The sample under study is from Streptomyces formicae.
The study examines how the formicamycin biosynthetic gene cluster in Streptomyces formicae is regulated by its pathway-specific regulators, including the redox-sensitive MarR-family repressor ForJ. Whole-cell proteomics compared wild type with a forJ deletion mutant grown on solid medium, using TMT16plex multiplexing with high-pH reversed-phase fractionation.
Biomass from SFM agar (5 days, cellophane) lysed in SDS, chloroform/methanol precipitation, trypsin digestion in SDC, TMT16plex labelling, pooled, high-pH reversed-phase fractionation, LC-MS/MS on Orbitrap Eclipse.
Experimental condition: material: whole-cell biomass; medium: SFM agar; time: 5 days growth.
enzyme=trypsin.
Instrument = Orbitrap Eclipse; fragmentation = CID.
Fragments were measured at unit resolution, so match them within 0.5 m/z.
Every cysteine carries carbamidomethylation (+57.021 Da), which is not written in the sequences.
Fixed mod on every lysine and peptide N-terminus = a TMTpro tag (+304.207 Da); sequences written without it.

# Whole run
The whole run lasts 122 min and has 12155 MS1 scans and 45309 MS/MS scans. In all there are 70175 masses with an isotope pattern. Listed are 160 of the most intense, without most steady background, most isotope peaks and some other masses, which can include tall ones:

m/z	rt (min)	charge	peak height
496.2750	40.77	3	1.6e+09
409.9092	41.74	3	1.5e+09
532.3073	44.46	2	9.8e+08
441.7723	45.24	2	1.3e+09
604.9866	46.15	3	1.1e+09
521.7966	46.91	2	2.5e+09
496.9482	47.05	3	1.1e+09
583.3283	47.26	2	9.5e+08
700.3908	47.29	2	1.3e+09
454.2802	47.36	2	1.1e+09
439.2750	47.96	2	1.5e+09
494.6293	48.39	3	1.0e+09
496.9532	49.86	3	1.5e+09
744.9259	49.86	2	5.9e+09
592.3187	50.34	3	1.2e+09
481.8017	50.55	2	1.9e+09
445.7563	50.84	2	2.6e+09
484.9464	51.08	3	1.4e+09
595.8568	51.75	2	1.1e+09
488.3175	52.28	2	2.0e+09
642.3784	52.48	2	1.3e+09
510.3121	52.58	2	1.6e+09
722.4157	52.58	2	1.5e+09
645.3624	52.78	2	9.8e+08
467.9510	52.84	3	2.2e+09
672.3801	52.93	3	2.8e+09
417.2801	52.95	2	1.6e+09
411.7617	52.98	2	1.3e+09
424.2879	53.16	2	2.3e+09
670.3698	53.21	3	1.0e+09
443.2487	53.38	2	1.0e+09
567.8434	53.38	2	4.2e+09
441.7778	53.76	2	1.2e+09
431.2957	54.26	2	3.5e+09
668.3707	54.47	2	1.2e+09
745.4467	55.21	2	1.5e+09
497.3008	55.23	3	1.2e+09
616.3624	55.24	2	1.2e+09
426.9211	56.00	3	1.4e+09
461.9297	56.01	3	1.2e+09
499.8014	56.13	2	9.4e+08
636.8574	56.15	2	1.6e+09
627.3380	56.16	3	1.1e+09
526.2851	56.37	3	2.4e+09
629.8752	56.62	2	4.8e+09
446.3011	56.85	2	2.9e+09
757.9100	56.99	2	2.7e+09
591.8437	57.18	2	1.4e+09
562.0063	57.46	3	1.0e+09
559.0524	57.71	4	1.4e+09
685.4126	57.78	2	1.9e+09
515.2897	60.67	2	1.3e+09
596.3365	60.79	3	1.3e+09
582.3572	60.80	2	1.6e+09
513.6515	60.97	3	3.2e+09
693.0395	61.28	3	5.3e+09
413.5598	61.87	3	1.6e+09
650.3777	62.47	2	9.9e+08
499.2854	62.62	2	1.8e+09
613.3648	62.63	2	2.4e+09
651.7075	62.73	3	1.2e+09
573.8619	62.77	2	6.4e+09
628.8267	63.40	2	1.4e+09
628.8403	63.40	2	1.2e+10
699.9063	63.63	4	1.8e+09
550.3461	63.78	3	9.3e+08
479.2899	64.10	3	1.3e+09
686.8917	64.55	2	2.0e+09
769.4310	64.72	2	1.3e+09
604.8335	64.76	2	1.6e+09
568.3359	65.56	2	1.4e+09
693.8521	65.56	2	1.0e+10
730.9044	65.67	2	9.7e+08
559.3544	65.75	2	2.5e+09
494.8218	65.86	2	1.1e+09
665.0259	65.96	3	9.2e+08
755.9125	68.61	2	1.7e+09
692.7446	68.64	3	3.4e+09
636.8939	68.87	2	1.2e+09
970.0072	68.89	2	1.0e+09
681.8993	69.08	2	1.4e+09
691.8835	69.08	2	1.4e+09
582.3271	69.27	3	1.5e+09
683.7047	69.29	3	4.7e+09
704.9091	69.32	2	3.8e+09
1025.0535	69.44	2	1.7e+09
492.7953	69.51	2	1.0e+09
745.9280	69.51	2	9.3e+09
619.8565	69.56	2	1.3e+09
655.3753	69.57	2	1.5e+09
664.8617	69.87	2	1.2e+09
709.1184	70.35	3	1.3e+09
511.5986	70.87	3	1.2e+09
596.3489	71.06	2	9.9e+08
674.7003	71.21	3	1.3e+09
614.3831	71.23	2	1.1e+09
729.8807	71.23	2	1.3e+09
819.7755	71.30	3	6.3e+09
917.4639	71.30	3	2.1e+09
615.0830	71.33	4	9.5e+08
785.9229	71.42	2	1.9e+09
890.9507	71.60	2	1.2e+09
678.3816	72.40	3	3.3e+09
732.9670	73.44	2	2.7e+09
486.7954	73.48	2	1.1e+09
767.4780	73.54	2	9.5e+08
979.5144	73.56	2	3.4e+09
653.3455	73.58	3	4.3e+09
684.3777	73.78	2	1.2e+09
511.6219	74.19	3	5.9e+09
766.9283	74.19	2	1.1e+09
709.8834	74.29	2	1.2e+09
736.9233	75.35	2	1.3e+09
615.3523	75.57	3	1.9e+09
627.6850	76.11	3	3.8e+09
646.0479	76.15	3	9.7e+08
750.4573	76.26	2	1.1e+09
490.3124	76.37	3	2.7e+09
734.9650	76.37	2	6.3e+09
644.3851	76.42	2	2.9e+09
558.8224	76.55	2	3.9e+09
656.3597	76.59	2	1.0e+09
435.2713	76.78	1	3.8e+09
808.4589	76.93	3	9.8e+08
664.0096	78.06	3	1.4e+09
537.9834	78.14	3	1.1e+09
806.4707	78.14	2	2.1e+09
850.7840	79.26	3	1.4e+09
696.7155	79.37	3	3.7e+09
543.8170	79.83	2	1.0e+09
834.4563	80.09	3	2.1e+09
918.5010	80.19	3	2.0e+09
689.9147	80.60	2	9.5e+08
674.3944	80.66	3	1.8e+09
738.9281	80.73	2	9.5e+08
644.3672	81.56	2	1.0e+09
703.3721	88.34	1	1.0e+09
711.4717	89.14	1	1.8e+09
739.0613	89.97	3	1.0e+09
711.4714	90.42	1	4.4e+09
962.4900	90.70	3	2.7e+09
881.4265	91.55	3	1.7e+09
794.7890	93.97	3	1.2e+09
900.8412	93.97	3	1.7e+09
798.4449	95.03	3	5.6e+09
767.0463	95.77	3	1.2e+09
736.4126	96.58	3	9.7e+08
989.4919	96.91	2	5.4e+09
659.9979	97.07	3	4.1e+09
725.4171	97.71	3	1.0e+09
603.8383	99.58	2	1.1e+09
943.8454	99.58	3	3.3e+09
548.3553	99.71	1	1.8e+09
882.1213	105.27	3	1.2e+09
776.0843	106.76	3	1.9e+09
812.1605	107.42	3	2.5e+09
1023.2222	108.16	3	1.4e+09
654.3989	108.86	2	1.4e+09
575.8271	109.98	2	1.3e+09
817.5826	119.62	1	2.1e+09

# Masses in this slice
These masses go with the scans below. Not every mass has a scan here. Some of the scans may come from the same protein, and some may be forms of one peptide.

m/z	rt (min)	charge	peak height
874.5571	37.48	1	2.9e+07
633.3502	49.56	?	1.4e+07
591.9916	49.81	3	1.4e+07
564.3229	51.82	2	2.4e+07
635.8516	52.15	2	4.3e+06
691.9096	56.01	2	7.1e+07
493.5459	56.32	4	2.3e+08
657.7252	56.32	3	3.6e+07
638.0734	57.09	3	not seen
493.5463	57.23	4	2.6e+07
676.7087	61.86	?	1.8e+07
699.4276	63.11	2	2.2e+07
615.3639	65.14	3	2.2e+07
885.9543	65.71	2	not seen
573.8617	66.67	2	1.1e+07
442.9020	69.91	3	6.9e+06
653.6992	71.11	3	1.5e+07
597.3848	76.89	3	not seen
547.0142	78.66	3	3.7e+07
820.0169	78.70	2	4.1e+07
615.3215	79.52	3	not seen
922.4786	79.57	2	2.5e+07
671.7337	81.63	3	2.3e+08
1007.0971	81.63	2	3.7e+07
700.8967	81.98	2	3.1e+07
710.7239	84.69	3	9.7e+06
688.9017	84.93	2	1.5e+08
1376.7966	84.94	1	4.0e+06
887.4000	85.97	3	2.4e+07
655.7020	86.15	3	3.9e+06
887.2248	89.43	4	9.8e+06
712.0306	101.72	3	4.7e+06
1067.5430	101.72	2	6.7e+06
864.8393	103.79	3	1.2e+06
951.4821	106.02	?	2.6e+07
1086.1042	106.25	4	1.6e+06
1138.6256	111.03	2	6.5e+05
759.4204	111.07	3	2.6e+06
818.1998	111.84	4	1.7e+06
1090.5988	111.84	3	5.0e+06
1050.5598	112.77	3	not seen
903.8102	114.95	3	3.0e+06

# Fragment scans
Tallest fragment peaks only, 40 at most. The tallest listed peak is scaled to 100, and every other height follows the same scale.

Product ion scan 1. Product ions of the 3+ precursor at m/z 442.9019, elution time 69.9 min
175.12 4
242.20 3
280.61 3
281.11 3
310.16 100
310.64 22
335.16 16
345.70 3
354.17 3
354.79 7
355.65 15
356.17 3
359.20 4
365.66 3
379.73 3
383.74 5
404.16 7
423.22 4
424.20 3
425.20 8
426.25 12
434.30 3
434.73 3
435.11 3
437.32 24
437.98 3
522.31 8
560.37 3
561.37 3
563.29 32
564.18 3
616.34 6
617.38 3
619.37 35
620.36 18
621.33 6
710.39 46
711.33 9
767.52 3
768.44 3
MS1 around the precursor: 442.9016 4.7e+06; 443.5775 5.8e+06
Matched peaks:
175.12 → y1
280.61 → y4²⁺
310.64 → b2²⁺
354.17 → y5²⁺
423.22 → y3
437.32 → precursor-H2O³⁺
560.37 → y4
767.52 → b3
Peptide: WEFHTFR (70%)
From: UspA domain-containing protein (KY5_7413c, A0A291QL49), if the peptide is right

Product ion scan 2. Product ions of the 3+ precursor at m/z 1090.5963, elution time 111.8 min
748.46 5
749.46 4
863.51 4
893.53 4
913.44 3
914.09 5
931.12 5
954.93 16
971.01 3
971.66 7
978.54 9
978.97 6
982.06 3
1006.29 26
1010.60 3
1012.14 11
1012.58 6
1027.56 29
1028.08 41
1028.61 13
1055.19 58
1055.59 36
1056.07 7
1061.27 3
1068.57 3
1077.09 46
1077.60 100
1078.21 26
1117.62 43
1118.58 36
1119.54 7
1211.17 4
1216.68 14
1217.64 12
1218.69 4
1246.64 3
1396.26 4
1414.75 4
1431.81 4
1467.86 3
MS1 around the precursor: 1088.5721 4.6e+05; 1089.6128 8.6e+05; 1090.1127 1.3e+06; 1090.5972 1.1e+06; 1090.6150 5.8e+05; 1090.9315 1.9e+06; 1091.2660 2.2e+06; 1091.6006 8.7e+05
Matched peaks:
971.01 → b13²⁺
1027.56 → b14²⁺
1077.60 → b15²⁺
1117.62 → y12
1118.58 → y12 iso1
1216.68 → y13
1217.64 → y13 iso1
1467.86 → b8
Peptide: QKDSATEVLTGSDLVPGLADALAATFA (90%)
From: Uncharacterized protein (KY5_5325c, A0A291QFW0)

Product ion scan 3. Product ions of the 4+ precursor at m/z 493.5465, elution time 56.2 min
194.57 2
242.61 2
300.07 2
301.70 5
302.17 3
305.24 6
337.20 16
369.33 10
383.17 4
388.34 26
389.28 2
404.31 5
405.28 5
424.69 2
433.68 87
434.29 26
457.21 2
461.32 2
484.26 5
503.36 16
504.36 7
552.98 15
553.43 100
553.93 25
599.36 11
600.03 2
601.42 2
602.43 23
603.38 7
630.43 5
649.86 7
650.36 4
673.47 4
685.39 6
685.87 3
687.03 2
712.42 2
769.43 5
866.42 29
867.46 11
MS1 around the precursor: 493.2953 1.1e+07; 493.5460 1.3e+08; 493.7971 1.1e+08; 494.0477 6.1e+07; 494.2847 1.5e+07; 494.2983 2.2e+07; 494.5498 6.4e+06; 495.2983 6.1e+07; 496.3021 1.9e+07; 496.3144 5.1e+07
Matched peaks:
337.20 → b4²⁺
404.31 → b1
424.69 → y8-H2O²⁺
433.68 → y8²⁺ or y9³⁺
484.26 → y4
503.36 → b2
504.36 → b2 iso1
553.43 → b5²⁺
599.36 → y5
602.43 → b3
603.38 → b3 iso1
630.43 → b7²⁺
649.86 → y9²⁺
673.47 → b4
685.39 → y10²⁺
712.42 → y6
769.43 → y7
866.42 → y8
867.46 → y8 iso1
Peptide: VVVAKPGLDGHDR (99%)
From: Putative isobutyryl-CoA mutase, chain B (KY5_4891, A0A291QDY2)

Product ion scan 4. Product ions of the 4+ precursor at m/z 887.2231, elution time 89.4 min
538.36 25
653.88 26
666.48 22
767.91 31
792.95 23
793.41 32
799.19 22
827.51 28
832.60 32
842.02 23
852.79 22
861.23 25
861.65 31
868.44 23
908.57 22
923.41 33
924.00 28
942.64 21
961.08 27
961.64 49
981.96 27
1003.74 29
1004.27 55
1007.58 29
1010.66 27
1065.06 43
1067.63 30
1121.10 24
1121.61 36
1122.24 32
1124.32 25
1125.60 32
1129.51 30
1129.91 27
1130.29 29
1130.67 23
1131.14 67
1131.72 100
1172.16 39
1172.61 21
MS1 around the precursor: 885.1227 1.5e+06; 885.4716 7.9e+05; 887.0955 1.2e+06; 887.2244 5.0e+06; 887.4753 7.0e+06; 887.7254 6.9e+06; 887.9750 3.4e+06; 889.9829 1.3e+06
Matched peaks:
538.36 → y2
666.48 → y3
792.95 → y8²⁺ or b17-H2O³⁺
827.51 → y16³⁺
842.02 → b18³⁺
868.44 → b5
908.57 → y5
923.41 → b20³⁺
924.00 → b15²⁺
942.64 → y11²⁺
961.08 → b21³⁺
981.96 → b16²⁺
1010.66 → b7
1065.06 → y13²⁺
1067.63 → b8
1121.61 → y14²⁺
Peptide: ESLAYAAGHTLDEALDKEDELQSK (99%)
From: Enoyl-CoA hydratase (KY5_5250c, A0A291QFD4)

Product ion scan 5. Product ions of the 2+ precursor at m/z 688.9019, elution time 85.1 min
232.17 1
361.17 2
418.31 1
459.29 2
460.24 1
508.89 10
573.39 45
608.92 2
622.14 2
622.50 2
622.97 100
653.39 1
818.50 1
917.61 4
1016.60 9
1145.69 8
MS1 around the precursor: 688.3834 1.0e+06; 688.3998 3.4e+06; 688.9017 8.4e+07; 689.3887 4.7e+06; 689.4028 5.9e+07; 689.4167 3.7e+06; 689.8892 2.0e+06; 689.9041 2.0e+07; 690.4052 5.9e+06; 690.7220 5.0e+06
Matched peaks:
232.17 → y2
361.17 → y3
418.31 → b1
460.24 → y4
508.89 → b7²⁺
818.50 → b5
917.61 → b6
1016.60 → b7
1145.69 → b8
Peptide: ITGLEVVEVN (90%)
From: Alkaline shock protein 23 (KY5_6522c, A0A291QIA6)

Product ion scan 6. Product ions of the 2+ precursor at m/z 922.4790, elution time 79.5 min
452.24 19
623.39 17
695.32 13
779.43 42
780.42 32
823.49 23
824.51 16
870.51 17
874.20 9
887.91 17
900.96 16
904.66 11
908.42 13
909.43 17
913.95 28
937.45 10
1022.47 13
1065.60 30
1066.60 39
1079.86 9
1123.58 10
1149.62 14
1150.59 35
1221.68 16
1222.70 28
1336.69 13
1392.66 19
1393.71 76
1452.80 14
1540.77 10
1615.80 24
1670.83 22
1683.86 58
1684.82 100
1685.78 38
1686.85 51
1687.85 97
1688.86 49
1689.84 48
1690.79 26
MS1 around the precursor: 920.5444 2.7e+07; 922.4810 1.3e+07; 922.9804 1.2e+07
Matched peaks:
452.24 → b1
623.39 → y5
695.32 → b4
779.43 → y7
823.49 → b5
824.51 → b5 iso1
908.42 → y8
1065.60 → b7
1149.62 → y10
1221.68 → b9
1392.66 → y13
Peptide: FGGEQLEGVTEFAR (90%)
From: Chorismate dehydratase (mqnA, A0A291QDT4)

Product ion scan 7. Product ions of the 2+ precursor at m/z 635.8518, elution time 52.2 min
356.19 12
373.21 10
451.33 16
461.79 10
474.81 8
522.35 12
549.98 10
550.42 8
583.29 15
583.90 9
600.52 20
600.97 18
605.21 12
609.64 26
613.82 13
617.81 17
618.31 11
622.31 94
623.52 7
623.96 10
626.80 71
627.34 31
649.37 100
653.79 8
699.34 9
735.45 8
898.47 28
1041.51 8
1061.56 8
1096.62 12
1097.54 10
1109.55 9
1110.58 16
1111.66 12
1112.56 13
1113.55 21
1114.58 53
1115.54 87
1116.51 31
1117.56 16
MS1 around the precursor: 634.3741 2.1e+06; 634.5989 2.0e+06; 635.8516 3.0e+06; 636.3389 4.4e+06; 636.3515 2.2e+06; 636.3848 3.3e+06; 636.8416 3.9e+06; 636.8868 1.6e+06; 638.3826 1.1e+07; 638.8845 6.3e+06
Matched peaks:
356.19 → y3-NH3
373.21 → y3
622.31 → b3
626.80 → precursor-H2O²⁺
649.37 → y5
735.45 → b4
898.47 → b5
1096.62 → b7
1097.54 → b7 iso1
Peptide: TTDLYPTR (95%)
From: Ectoine hydroxylase (KY5_1780, A0A291Q5I6)

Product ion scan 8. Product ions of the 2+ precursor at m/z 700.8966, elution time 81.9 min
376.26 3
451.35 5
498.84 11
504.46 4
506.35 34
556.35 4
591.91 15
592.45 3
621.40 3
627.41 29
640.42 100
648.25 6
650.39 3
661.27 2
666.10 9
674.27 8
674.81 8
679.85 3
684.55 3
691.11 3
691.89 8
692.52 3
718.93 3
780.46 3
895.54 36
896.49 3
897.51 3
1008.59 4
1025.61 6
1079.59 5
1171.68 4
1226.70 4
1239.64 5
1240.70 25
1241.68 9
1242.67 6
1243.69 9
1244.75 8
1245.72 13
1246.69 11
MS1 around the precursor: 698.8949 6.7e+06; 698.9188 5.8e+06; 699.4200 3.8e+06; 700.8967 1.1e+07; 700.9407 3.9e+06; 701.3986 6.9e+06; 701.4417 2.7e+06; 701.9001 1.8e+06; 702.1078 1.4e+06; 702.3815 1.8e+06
Matched peaks:
506.35 → y4
621.40 → y5
650.39 → b3-NH3
691.89 → precursor-H2O²⁺
780.46 → b4
895.54 → b5
896.49 → b5 iso1
897.51 → y7
1025.61 → y8
1079.59 → b7
1226.70 → b8
Peptide: AQYLDIAFR (99%)
From: MutT/NUDIX family protein (KY5_0708, A0A291Q2L6)

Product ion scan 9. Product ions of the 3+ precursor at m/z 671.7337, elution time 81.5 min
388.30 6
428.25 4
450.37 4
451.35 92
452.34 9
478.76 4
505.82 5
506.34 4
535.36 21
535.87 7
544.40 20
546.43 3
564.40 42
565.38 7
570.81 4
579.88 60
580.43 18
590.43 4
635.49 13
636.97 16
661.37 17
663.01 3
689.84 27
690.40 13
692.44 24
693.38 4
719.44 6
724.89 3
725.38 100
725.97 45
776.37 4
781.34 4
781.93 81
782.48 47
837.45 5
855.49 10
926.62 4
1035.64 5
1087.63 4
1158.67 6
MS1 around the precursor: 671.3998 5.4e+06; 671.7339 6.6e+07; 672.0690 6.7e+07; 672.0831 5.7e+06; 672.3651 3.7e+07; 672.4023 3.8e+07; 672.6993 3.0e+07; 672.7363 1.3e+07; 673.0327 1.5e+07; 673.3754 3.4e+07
Matched peaks:
428.25 → y5²⁺
451.35 → y1
452.34 → y1 iso1
478.76 → b7-H2O²⁺
535.36 → b8-H2O²⁺
544.40 → b8²⁺
546.43 → y2-H2O
564.40 → y2
565.38 → y2 iso1
579.88 → b9²⁺
590.43 → b3
635.49 → y3
661.37 → b10²⁺
689.84 → b11²⁺
692.44 → y4
693.38 → y4 iso1
719.44 → b4
725.38 → b12²⁺
776.37 → b5
781.93 → b13²⁺
837.45 → y5-H2O
855.49 → y5
926.62 → y6
1087.63 → b8
1158.67 → b9
Peptide: TLAEGPTLAYGALK (99%)
From: Enoyl-CoA hydratase (KY5_5250c, A0A291QFD4)

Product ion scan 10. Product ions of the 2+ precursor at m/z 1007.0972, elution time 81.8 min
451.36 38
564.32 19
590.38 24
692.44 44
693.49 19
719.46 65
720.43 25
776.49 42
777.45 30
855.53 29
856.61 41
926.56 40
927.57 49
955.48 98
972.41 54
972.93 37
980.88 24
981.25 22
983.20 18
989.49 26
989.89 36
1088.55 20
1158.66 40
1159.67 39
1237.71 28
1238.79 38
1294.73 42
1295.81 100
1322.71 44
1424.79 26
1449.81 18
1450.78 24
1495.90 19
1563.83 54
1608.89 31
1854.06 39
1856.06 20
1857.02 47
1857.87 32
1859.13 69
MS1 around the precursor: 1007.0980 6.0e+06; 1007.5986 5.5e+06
Same neutral mass as scan 9, in a different charge state and at about the same time. Recurring here: that scan's b3, b4, b5, b9, y1, y2, y4 and y6.
Matched peaks:
451.36 → y1
564.32 → y2
590.38 → b3
692.44 → y4
693.49 → y4 iso1
719.46 → b4
720.43 → b4 iso1
776.49 → b5
855.53 → y5 or b6-H2O
926.56 → y6
1158.66 → b9
1237.71 → y9
1294.73 → y10
1449.81 → b12
Peptide: TLAEGPTLAYGALK (99%)
From: Enoyl-CoA hydratase (KY5_5250c, A0A291QFD4)

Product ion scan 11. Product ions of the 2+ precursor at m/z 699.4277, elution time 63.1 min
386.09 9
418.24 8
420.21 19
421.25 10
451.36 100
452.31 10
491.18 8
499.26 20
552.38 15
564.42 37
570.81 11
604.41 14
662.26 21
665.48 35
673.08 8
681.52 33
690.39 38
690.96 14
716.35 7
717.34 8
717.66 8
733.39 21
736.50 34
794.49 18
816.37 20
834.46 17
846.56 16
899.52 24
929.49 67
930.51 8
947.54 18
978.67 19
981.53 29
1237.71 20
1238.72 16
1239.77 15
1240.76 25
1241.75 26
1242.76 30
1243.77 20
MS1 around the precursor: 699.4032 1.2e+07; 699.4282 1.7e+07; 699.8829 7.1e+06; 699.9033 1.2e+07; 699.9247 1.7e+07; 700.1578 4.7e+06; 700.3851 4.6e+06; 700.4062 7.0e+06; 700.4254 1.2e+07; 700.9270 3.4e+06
Matched peaks:
420.21 → b1
451.36 → y1
452.31 → y1 iso1
491.18 → b2
552.38 → y2
604.41 → b3
681.52 → y3
690.39 → precursor-H2O²⁺
717.66 → b4
794.49 → y4
846.56 → b5
929.49 → b6-H2O
947.54 → b6
978.67 → y6
Peptide: DALIETK (99%)
From: Enoyl-CoA hydratase (KY5_1755c, A0A291Q5L4)

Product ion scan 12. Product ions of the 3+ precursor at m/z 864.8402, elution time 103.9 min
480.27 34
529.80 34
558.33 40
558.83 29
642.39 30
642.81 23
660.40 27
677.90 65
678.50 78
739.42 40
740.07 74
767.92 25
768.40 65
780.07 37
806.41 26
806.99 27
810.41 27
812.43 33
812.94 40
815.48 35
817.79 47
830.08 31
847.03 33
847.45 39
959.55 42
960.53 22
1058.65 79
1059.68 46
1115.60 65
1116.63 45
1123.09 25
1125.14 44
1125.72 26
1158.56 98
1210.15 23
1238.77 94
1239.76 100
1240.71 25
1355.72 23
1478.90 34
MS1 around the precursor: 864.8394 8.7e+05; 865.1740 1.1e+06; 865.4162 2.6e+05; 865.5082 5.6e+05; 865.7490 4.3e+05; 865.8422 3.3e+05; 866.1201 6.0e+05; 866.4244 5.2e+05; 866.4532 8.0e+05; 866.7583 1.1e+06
Matched peaks:
660.40 → y6
677.90 → b12²⁺
739.42 → y15²⁺
768.40 → y16²⁺
817.79 → y17²⁺
959.55 → b7 or y20²⁺
1058.65 → b8
1059.68 → b8 iso1
1115.60 → b9
1116.63 → b9 iso1
1125.14 → b21²⁺
1210.15 → b23²⁺
1238.77 → y12
Peptide: AAVEQGVVGPAAPVVGLLDVTGIR (60%)
From: Diaminopimelate decarboxylase (KY5_3259, A0A291Q9V7), if the peptide is right

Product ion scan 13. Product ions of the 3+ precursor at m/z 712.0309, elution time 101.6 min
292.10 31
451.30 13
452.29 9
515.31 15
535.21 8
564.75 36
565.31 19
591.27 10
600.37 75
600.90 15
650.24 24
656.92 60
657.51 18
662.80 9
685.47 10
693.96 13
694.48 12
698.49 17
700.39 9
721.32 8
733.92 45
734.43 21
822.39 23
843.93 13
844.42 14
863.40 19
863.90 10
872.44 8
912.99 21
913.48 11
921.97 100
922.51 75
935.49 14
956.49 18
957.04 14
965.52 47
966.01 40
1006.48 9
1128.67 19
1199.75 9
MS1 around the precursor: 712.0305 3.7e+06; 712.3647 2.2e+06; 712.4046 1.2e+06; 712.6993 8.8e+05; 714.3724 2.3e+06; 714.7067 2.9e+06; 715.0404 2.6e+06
Matched peaks:
292.10 → y2
451.30 → b5²⁺
515.31 → b7²⁺
535.21 → y5
591.27 → b9-H2O²⁺
600.37 → b9²⁺
650.24 → y6
656.92 → b10²⁺
698.49 → b11-H2O²⁺
721.32 → y7
733.92 → b12-H2O²⁺
822.39 → y8
844.42 → b14²⁺
863.40 → b15-H2O²⁺
872.44 → b15²⁺
912.99 → b16-H2O²⁺
921.97 → b16²⁺
935.49 → y9
956.49 → b17-H2O²⁺
965.52 → b17²⁺
1006.48 → y10
1128.67 → b8
1199.75 → b9
Peptide: FNTSFAGVALTADSGVSW (90%)
From: Enoyl-CoA hydratase (KY5_5250c, A0A291QFD4)

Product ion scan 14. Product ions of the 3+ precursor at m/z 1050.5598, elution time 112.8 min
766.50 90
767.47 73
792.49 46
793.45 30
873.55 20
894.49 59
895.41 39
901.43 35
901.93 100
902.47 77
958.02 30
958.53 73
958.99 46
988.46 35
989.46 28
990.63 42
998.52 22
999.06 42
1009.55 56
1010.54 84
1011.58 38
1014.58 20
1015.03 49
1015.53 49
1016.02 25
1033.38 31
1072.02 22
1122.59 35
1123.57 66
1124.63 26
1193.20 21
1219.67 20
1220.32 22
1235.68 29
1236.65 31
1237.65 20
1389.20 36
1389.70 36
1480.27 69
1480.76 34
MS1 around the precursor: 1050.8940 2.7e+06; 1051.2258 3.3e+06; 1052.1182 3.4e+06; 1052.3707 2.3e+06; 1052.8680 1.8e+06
Matched peaks:
766.50 → y6
792.49 → b6
793.45 → b6 iso1
894.49 → y7
895.41 → y7 iso1
901.93 → b17²⁺
958.02 → b18²⁺ or y17-H2O²⁺
988.46 → b8
989.46 → b8 iso1
1009.55 → y8
1015.03 → b19²⁺
1122.59 → y9
1235.68 → y10
Peptide: AAGGCAPVGTALDADLGLLLDQPFFTVR (90%)
From: Knr4/Smi1-like domain-containing protein (KY5_3320c, A0A291Q9U5)

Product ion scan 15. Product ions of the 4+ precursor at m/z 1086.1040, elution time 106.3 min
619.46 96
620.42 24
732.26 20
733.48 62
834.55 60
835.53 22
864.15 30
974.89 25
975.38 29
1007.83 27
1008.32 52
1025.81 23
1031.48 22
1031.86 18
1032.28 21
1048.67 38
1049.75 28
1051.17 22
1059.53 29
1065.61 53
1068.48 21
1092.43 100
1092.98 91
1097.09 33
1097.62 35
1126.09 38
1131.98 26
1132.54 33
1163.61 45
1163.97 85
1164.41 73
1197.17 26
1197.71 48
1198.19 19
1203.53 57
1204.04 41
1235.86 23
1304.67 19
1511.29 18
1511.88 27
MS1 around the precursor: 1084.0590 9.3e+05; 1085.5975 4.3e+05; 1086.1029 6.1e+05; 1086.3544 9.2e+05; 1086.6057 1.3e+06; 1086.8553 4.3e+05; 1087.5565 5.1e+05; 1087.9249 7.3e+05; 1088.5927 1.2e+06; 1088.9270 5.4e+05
Matched peaks:
619.46 → y3
620.42 → y3 iso1
733.48 → y4
834.55 → y5
835.53 → y5 iso1
1031.48 → y17²⁺
1048.67 → y7
1049.75 → y7 iso1
1065.61 → b8
1092.98 → y26³⁺
1097.09 → b16²⁺
1197.17 → b18²⁺ or y29³⁺
1304.67 → b20²⁺
1511.29 → b24²⁺
Peptide: ASSDSELAPVLDKDGVSLTIDEAVATVTLTNPAK at M+1 (90%)
From: Enoyl-CoA hydratase (KY5_1755c, A0A291Q5L4)

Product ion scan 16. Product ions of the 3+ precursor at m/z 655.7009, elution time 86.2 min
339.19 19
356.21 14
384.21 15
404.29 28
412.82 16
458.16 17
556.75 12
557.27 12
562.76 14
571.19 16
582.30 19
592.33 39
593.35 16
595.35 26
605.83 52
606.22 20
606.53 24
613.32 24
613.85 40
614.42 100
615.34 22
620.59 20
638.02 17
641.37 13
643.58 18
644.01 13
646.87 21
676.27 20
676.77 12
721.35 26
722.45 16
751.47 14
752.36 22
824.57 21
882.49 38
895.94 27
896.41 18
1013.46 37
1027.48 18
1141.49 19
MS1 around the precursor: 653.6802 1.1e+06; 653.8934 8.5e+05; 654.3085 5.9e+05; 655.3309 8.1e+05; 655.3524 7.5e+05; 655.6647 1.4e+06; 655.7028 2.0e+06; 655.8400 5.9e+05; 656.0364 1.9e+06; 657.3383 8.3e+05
Matched peaks:
384.21 → y7²⁺
404.29 → b1
571.19 → y10²⁺
595.35 → y5
614.42 → b3
615.34 → b3 iso1
676.27 → y12²⁺
824.57 → b5
882.49 → y8
895.94 → b14²⁺
1013.46 → y9
1141.49 → y10
Peptide: VPLPLQMDGDHLGLR (99%)
From: Transcription regulator [contains diacylglycerol kinase catalytic domain] (KY5_5369c, A0A291QFT3)

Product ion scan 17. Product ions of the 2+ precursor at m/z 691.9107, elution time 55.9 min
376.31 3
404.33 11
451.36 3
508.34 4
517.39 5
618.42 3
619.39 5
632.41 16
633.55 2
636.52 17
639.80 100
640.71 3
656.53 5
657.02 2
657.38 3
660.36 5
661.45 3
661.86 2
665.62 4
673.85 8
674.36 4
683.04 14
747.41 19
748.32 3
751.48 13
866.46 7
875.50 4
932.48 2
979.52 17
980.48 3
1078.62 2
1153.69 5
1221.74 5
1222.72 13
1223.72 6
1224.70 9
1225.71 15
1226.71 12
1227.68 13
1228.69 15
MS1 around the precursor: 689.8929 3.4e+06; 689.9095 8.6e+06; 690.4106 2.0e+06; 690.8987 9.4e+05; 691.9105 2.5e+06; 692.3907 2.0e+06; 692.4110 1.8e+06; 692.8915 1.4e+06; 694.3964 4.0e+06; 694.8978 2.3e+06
Matched peaks:
404.33 → b1
451.36 → y1
508.34 → y2
517.39 → b2
618.42 → y3-H2O
619.39 → y3-NH3
632.41 → b3
633.55 → b3 iso1
636.52 → y3
683.04 → precursor-H2O²⁺
747.41 → b4
748.32 → b4 iso1
751.48 → y4
866.46 → y5
875.50 → b5
932.48 → b6
979.52 → y6
980.48 → y6 iso1
Peptide: VLDDQGK (99%)
From: MoaD and/or ThiS family protein (KY5_3671c, A0A291QAG8)

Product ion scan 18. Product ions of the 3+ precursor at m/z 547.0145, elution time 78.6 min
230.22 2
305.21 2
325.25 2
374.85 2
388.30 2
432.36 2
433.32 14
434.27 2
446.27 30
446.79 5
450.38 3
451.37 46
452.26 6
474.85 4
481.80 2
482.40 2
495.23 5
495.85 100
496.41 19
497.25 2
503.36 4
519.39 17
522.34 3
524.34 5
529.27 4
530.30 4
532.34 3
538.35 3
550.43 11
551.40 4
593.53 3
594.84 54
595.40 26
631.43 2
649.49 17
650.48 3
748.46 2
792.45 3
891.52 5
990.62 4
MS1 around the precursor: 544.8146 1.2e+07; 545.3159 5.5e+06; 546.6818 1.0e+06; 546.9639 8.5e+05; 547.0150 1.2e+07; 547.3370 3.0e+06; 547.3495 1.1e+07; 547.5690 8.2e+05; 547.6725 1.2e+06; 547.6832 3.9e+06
Matched peaks:
374.85 → y4²⁺
433.32 → y1-H2O
434.27 → y1-H2O iso1
446.27 → b6²⁺
451.37 → y1
452.26 → y1 iso1
481.80 → y6²⁺
495.85 → b7²⁺
532.34 → y2-H2O
550.43 → y2
551.40 → y2 iso1
594.84 → b9²⁺
631.43 → y3-H2O
649.49 → y3
650.48 → y3 iso1
748.46 → y4
792.45 → b5
891.52 → b6
990.62 → b7
Peptide: TSIADVVVVK (99%)
From: Alkaline shock protein 23 (KY5_6522c, A0A291QIA6)

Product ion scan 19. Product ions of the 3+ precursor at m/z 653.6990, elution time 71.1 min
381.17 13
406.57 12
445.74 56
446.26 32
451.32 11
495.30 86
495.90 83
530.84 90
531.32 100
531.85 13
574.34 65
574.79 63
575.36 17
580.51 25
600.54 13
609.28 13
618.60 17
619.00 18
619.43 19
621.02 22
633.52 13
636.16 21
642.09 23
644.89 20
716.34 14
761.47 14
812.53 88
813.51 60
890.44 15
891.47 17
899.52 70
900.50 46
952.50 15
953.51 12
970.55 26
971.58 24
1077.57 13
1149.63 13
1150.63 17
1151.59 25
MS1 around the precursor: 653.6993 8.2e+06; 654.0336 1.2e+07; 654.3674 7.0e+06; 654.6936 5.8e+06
Matched peaks:
530.84 → b9²⁺
574.34 → b10²⁺
633.52 → b4
716.34 → b13²⁺
761.47 → b6
812.53 → y8
890.44 → b7
899.52 → y9
900.50 → y9 iso1
970.55 → y10
Peptide: SAGIGAEVASPGELGIAR (90%)
From: Diaminopimelate decarboxylase (KY5_3259, A0A291Q9V7)

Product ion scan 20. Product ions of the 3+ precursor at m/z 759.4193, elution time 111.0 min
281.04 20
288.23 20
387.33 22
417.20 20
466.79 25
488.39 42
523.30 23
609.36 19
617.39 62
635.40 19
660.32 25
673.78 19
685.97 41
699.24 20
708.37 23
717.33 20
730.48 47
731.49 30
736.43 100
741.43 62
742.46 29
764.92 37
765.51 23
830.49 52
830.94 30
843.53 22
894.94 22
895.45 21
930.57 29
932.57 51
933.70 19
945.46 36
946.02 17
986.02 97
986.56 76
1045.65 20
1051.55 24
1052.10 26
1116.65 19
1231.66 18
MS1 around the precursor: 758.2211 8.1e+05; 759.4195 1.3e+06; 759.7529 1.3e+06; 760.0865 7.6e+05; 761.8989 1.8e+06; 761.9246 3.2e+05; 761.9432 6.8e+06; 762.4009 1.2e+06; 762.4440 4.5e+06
Matched peaks:
288.23 → y2
387.33 → y3
466.79 → b6²⁺
488.39 → y4
523.30 → b7²⁺
609.36 → b9²⁺
617.39 → y5
673.78 → b10²⁺
708.37 → b11-H2O²⁺ or a4
717.33 → b11²⁺
730.48 → y6
736.43 → b4
764.92 → b12-H2O²⁺
830.49 → b13²⁺
843.53 → y7
894.94 → b14²⁺
930.57 → y8
932.57 → b6
933.70 → b6 iso1
945.46 → b15²⁺
986.02 → b16-H2O²⁺
1045.65 → b7
1051.55 → b17²⁺
1116.65 → y10
1231.66 → y11
Peptide: SGTWPVLDGESLLETVLR (99%)
From: Phenylacetate-CoA oxygenase/reductase, PaaK subunit (KY5_4108c, A0A291QC90)

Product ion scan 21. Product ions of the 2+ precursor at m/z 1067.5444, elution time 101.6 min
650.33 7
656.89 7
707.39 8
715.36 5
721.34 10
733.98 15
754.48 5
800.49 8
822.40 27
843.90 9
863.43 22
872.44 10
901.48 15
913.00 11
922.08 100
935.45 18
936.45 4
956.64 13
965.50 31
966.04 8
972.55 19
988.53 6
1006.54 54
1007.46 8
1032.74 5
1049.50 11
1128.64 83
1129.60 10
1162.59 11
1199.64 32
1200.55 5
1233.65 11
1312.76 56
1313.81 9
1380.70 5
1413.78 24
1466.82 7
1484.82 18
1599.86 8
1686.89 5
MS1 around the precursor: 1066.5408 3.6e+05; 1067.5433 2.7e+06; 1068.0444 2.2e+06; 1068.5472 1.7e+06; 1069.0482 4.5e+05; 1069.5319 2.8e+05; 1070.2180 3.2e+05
Same neutral mass as scan 13, in a different charge state and at about the same time. Recurring here: that scan's b8, b9, y7, y8, y9 and y10.
Matched peaks:
721.34 → y7
754.48 → b4
822.40 → y8
901.48 → b5
935.45 → y9
936.45 → y9 iso1
972.55 → b6
988.53 → y10-H2O
1006.54 → y10
1007.46 → y10 iso1
1128.64 → b8
1129.60 → b8 iso1
1162.59 → y12
1199.64 → b9
1200.55 → b9 iso1
1233.65 → y13
1312.76 → b10
1313.81 → b10 iso1
1380.70 → y14
1413.78 → b11
1466.82 → b12-H2O
1484.82 → b12
1599.86 → b13
1686.89 → b14
Peptide: FNTSFAGVALTADSGVSW (99%)
From: Enoyl-CoA hydratase (KY5_5250c, A0A291QFD4)

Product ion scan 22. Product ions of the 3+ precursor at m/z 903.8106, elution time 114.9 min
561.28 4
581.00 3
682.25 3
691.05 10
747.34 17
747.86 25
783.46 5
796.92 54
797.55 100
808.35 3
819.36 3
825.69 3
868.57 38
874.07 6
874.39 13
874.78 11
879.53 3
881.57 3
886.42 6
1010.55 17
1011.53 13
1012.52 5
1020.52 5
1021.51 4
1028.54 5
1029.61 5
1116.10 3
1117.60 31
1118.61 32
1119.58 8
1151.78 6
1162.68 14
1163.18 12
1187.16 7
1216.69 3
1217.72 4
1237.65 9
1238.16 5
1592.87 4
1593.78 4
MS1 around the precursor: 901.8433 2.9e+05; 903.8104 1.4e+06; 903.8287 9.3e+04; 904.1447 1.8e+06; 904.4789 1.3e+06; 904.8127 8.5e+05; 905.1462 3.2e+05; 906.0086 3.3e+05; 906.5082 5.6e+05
Relative to scan 2, this peptide measures about 560.36 Da lighter. The peaks in common include that scan's y12 and y13. Moved by the same mass, divided by the ion's charge: that scan's b13²⁺ to 691.05 (b11²⁺ here), b14²⁺ to 747.86 (b12²⁺ here), b15²⁺ to 796.92 (b13²⁺ here).
Matched peaks:
691.05 → b11²⁺
747.86 → b12²⁺
796.92 → b13²⁺
808.35 → b5
874.39 → b15²⁺
879.53 → a6
1117.60 → y12
1216.69 → y13
1237.65 → a10 or b23²⁺
1592.87 → b13
1593.78 → b13 iso1
Peptide: DSATEVLTGSDLVPGLADALAATFA (60%)
From: Uncharacterized protein (KY5_5325c, A0A291QFW0), if the peptide is right

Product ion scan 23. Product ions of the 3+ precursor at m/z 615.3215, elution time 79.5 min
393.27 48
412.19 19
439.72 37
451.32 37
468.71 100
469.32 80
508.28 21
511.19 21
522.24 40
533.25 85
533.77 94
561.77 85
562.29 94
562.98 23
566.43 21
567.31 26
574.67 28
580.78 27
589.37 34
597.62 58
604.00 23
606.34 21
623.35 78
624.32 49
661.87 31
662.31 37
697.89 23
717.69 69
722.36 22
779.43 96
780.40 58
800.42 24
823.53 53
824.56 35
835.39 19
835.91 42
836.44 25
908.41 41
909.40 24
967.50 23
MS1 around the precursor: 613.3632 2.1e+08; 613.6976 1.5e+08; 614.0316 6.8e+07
The same neutral mass as scan 6, in a different charge state and at about the same time. The peaks in common include scan 6's b5, y5, y7 and y8.
Matched peaks:
393.27 → y3
511.19 → y9²⁺
522.24 → y4
533.77 → b7²⁺
561.77 → b8²⁺
566.43 → b3 or y10-H2O²⁺
606.34 → y5-NH3
623.35 → y5
662.31 → b10²⁺
722.36 → y6
779.43 → y7
780.40 → y7 iso1
823.53 → b5
824.56 → b5 iso1
835.91 → b13²⁺
908.41 → y8
909.40 → y8 iso1
Peptide: FGGEQLEGVTEFAR (99%)
From: Chorismate dehydratase (mqnA, A0A291QDT4)

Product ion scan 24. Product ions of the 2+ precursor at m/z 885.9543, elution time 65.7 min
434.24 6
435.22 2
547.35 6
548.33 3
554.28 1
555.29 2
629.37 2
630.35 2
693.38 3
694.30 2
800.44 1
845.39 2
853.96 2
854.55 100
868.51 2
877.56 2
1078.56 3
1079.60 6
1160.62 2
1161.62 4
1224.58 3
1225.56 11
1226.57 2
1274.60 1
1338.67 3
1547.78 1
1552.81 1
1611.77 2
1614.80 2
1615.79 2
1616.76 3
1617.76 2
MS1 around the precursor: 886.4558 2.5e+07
Matched peaks:
434.24 → b1
435.22 → b1 iso1
547.35 → b2
693.38 → y7
800.44 → b5
1078.56 → b7
1224.58 → y12
1225.56 → b8
1226.57 → b8 iso1
Peptide: EIPGVYDM[Oxidation]GGGLSR (90%)
From: Alkaline shock protein 23 (KY5_6522c, A0A291QIA6)

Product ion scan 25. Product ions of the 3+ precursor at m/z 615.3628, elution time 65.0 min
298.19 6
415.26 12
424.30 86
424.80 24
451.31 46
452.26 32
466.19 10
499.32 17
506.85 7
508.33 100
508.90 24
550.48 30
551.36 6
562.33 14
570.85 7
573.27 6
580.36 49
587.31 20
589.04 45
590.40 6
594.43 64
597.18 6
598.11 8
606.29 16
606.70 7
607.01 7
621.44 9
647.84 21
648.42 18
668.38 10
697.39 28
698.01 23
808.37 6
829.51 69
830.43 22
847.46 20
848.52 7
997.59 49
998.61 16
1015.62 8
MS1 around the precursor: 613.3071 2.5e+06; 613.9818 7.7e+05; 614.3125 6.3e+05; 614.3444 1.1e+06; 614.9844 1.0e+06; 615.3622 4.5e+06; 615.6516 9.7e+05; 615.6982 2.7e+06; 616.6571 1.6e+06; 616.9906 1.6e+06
Matched peaks:
415.26 → b5²⁺ or y5-H2O²⁺
424.30 → y5²⁺
451.31 → y1
499.32 → b7²⁺ or y7-H2O²⁺
508.33 → y7²⁺
550.48 → y2
551.36 → y2 iso1
562.33 → b2
621.44 → y3
647.84 → b10²⁺
697.39 → b11²⁺ or y11-H2O²⁺
829.51 → b5
830.43 → b5 iso1
847.46 → y5
848.52 → y5 iso1
997.59 → b7
998.61 → b7 iso1
1015.62 → y7
Peptide: QEPGLPAPEAVK (99%)
From: Uncharacterized protein (KY5_2817c, A0A291Q8M1)

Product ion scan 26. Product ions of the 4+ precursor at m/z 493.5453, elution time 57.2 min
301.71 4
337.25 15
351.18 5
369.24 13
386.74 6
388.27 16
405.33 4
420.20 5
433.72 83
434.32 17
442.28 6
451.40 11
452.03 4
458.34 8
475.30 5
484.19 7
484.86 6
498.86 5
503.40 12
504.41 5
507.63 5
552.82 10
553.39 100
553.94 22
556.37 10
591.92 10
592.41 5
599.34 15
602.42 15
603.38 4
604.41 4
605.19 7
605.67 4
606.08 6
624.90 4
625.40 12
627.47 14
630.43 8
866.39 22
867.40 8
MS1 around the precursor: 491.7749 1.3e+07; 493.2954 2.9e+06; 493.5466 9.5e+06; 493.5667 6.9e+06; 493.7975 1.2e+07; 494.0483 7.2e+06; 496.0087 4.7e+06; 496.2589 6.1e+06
Same precursor as scan 3. Recurring here: scan 3's b2, b3, b4²⁺, b5²⁺, b7²⁺, y4, y5 and y8.
Matched peaks:
337.25 → b4²⁺
433.72 → y8²⁺
475.30 → a2
484.19 → y4
503.40 → b2
504.41 → b2 iso1
553.39 → b5²⁺
599.34 → y5
602.42 → b3
603.38 → b3 iso1
630.43 → b7²⁺
866.39 → y8
867.40 → y8 iso1
Peptide: VVVAKPGLDGHDR (99%)
From: Putative isobutyryl-CoA mutase, chain B (KY5_4891, A0A291QDY2)

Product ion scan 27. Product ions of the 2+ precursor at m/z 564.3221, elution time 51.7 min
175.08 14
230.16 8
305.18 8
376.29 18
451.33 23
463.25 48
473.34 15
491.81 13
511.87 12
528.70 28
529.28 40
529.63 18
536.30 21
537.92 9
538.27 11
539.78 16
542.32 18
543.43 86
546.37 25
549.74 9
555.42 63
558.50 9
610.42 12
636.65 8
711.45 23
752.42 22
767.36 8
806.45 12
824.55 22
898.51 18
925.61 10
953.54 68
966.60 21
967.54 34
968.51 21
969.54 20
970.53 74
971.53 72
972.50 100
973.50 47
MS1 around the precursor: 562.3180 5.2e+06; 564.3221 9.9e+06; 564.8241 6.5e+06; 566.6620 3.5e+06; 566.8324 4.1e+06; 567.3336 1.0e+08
Matched peaks:
175.08 → y1
376.29 → b1
555.42 → precursor-H2O²⁺
610.42 → b3
711.45 → b4
752.42 → y6
806.45 → b5-H2O
824.55 → b5
925.61 → a6
953.54 → b6
Peptide: AYATLER (98%)
From: Alkanesulfonate monooxygenase (KY5_1431, A0A291Q419)

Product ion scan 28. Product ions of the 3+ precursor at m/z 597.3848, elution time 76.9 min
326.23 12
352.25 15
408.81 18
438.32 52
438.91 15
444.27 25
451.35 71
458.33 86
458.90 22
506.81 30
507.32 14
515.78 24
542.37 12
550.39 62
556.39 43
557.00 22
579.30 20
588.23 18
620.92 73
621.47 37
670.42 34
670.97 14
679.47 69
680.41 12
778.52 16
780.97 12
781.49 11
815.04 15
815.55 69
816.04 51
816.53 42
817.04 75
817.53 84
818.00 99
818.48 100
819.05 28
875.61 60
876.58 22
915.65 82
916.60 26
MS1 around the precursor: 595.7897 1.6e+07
Matched peaks:
352.25 → b3²⁺
408.81 → b4²⁺
438.32 → y5²⁺
451.35 → y1
458.33 → b5²⁺
506.81 → b6²⁺
550.39 → y2
556.39 → b7²⁺ or b2-H2O
620.92 → b8²⁺
670.42 → b9²⁺
679.47 → y3
680.41 → y3 iso1
778.52 → y4
875.61 → y5
876.58 → y5 iso1
915.65 → b5
916.60 → b5 iso1
Peptide: RLELVPVEVK (99%)
From: Knr4/Smi1-like domain-containing protein (KY5_3320c, A0A291Q9U5)

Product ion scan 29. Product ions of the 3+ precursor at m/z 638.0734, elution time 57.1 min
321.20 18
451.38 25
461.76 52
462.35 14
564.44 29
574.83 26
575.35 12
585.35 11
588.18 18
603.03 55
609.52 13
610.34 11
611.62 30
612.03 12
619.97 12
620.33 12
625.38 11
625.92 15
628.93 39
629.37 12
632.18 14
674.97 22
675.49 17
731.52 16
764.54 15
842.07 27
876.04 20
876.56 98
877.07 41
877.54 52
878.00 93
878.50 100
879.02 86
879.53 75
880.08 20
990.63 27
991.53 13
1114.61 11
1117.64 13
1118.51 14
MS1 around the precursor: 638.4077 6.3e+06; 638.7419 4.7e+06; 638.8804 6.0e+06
Matched peaks:
451.38 → y1
461.76 → b3²⁺
564.44 → y2
574.83 → b5²⁺
625.38 → b6²⁺
632.18 → precursor-H2O³⁺
674.97 → b7²⁺
731.52 → b8²⁺
764.54 → y4
990.63 → y6
991.53 → y6 iso1
Peptide: GQKPETVLK (99%)
From: Endolytic murein transglycosylase (mltG, A0A291Q3L5)

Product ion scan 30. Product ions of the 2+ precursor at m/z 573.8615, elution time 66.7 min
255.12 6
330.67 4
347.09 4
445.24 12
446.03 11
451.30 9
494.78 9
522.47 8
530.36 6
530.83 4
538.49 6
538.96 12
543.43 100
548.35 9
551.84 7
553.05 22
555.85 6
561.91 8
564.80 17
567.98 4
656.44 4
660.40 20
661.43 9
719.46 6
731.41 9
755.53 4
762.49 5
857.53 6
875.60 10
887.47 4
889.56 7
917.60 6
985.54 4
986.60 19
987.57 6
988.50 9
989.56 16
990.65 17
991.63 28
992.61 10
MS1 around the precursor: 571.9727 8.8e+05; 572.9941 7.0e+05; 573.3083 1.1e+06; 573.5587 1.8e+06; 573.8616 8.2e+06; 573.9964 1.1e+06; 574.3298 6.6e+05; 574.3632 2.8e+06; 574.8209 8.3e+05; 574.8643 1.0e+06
Matched peaks:
255.12 → y2-NH3
530.36 → b3-H2O
548.35 → b3
564.80 → precursor-H2O²⁺
656.44 → y6
755.53 → y7
762.49 → b5
857.53 → b6-H2O
875.60 → b6
Peptide: SVGITLPR (90%)
From: Putative secreted transglycosylase (KY5_3820c, A0A291QB95)

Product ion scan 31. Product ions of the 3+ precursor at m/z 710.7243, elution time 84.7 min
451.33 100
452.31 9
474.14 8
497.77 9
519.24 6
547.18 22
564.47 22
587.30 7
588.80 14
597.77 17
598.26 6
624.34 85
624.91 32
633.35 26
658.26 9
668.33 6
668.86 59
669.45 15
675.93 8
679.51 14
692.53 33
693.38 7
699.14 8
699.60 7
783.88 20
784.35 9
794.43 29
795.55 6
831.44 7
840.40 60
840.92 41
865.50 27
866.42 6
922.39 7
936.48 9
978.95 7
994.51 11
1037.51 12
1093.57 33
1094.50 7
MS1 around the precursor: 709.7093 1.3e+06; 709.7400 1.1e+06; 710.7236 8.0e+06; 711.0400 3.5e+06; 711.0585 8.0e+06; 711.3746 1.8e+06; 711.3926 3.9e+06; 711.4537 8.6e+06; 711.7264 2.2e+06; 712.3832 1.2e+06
Matched peaks:
451.33 → y1
452.31 → y1 iso1
497.77 → b7²⁺
519.24 → y7²⁺
547.18 → b8²⁺
564.47 → y2
588.80 → b9-H2O²⁺
597.77 → b9²⁺
624.34 → b10-H2O²⁺
633.35 → b10²⁺
668.86 → b11²⁺
679.51 → y3
783.88 → b13²⁺
794.43 → y4
795.55 → y4 iso1
831.44 → b14-H2O²⁺
840.40 → b14²⁺
865.50 → y5
866.42 → y5 iso1
936.48 → y6
994.51 → b7
1037.51 → y7
1093.57 → b8
1094.50 → b8 iso1
Peptide: GDPYSGLVTAADDLK (99%)
From: UspA domain-containing protein (KY5_7413c, A0A291QL49)

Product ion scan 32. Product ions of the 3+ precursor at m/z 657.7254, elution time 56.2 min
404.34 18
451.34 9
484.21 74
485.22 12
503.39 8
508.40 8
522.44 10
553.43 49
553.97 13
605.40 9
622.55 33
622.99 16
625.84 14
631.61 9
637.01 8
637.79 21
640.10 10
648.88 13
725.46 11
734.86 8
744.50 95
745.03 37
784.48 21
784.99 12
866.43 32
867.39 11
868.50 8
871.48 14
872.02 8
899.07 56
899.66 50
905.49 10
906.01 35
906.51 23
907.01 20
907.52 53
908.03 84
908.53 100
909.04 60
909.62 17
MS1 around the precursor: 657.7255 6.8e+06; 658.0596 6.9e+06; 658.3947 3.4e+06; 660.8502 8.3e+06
Same neutral mass as scan 26, in a different charge state. Shared peaks include that scan's b2, b5²⁺, y4 and y8.
Matched peaks:
404.34 → b1
484.21 → y4
485.22 → y4 iso1
503.39 → b2
553.43 → b5²⁺
734.86 → y11²⁺
744.50 → b9²⁺
784.48 → y12²⁺
866.43 → y8
867.39 → y8 iso1
899.07 → b12²⁺
Peptide: VVVAKPGLDGHDR (90%)
From: Putative isobutyryl-CoA mutase, chain B (KY5_4891, A0A291QDY2)

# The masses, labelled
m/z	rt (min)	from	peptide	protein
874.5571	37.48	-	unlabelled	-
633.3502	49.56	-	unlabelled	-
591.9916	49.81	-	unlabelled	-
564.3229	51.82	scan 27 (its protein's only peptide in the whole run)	AYATLER	Alkanesulfonate monooxygenase (A0A291Q419) (rests on one peptide)
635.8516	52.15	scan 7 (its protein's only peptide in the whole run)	TTDLYPTR	Ectoine hydroxylase (A0A291Q5I6) (rests on one peptide)
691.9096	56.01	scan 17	VLDDQGK	MoaD and/or ThiS family protein (A0A291QAG8)
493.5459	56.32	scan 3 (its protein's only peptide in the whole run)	VVVAKPGLDGHDR	Putative isobutyryl-CoA mutase, chain B (A0A291QDY2) (rests on one peptide)
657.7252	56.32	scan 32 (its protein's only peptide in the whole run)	VVVAKPGLDGHDR	Putative isobutyryl-CoA mutase, chain B (A0A291QDY2) (rests on one peptide)
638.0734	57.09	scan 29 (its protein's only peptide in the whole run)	GQKPETVLK	mltG (rests on one peptide)
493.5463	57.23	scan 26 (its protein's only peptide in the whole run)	VVVAKPGLDGHDR	Putative isobutyryl-CoA mutase, chain B (A0A291QDY2) (rests on one peptide)
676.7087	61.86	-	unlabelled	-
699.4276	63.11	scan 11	DALIETK	Enoyl-CoA hydratase (A0A291Q5L4)
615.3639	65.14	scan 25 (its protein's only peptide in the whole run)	QEPGLPAPEAVK	Uncharacterized protein (A0A291Q8M1) (rests on one peptide)
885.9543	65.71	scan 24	EIPGVYDM[Oxidation]GGGLSR	Alkaline shock protein 23 (A0A291QIA6)
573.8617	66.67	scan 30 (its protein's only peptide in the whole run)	SVGITLPR	Putative secreted transglycosylase (A0A291QB95) (rests on one peptide)
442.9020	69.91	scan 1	WEFHTFR (uncertain)	UspA domain-containing protein (A0A291QL49), if the peptide is right
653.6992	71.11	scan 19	SAGIGAEVASPGELGIAR	Diaminopimelate decarboxylase (A0A291Q9V7)
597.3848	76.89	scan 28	RLELVPVEVK	Knr4/Smi1-like domain-containing protein (A0A291Q9U5)
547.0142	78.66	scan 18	TSIADVVVVK	Alkaline shock protein 23 (A0A291QIA6)
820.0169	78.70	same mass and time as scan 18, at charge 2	TSIADVVVVK	Alkaline shock protein 23 (A0A291QIA6)
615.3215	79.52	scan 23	FGGEQLEGVTEFAR	mqnA
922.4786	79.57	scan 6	FGGEQLEGVTEFAR	mqnA
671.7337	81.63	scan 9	TLAEGPTLAYGALK	Enoyl-CoA hydratase (A0A291QFD4)
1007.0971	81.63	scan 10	TLAEGPTLAYGALK	Enoyl-CoA hydratase (A0A291QFD4)
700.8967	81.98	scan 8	AQYLDIAFR	MutT/NUDIX family protein (A0A291Q2L6)
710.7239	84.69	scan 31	GDPYSGLVTAADDLK	UspA domain-containing protein (A0A291QL49)
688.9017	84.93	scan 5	ITGLEVVEVN	Alkaline shock protein 23 (A0A291QIA6)
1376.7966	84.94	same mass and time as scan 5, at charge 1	ITGLEVVEVN	Alkaline shock protein 23 (A0A291QIA6)
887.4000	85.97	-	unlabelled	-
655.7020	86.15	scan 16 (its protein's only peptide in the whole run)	VPLPLQMDGDHLGLR	Transcription regulator [contains diacylglycerol kinase catalytic domain] (A0A291QFT3) (rests on one peptide)
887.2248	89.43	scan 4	ESLAYAAGHTLDEALDKEDELQSK	Enoyl-CoA hydratase (A0A291QFD4)
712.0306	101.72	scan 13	FNTSFAGVALTADSGVSW	Enoyl-CoA hydratase (A0A291QFD4)
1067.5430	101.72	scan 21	FNTSFAGVALTADSGVSW	Enoyl-CoA hydratase (A0A291QFD4)
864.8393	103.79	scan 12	AAVEQGVVGPAAPVVGLLDVTGIR (uncertain)	Diaminopimelate decarboxylase (A0A291Q9V7), if the peptide is right
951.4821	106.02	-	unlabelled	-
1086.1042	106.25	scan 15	ASSDSELAPVLDKDGVSLTIDEAVATVTLTNPAK at M+1	Enoyl-CoA hydratase (A0A291Q5L4)
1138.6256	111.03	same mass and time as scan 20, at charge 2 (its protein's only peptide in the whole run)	SGTWPVLDGESLLETVLR	Phenylacetate-CoA oxygenase/reductase, PaaK subunit (A0A291QC90) (rests on one peptide)
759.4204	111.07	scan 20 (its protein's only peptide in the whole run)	SGTWPVLDGESLLETVLR	Phenylacetate-CoA oxygenase/reductase, PaaK subunit (A0A291QC90) (rests on one peptide)
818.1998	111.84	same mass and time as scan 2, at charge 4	QKDSATEVLTGSDLVPGLADALAATFA	Uncharacterized protein (A0A291QFW0)
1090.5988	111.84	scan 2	QKDSATEVLTGSDLVPGLADALAATFA	Uncharacterized protein (A0A291QFW0)
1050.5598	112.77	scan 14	AAGGCAPVGTALDADLGLLLDQPFFTVR	Knr4/Smi1-like domain-containing protein (A0A291Q9U5)
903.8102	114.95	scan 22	DSATEVLTGSDLVPGLADALAATFA (uncertain)	Uncharacterized protein (A0A291QFW0), if the peptide is right

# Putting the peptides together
- Scans 4, 9, 10, 13 and 21: 3 peptides of Enoyl-CoA hydratase (KY5_5250c, A0A291QFD4). These scans cover residues 136-153 and 204-241 of its 266 residues.
- Scans 5, 18 and 24: 3 peptides of Alkaline shock protein 23 (KY5_6522c, A0A291QIA6). These scans cover residues 50-59, 67-80 and 141-150 of its 173 residues.
- Scans 11 and 15: 2 peptides of Enoyl-CoA hydratase (KY5_1755c, A0A291Q5L4). These scans cover residues 2-35 and 227-233 of its 267 residues.
- Scans 14 and 28: 2 peptides of Knr4/Smi1-like domain-containing protein (KY5_3320c, A0A291Q9U5). These scans cover residues 111-120 and 187-214 of its 325 residues.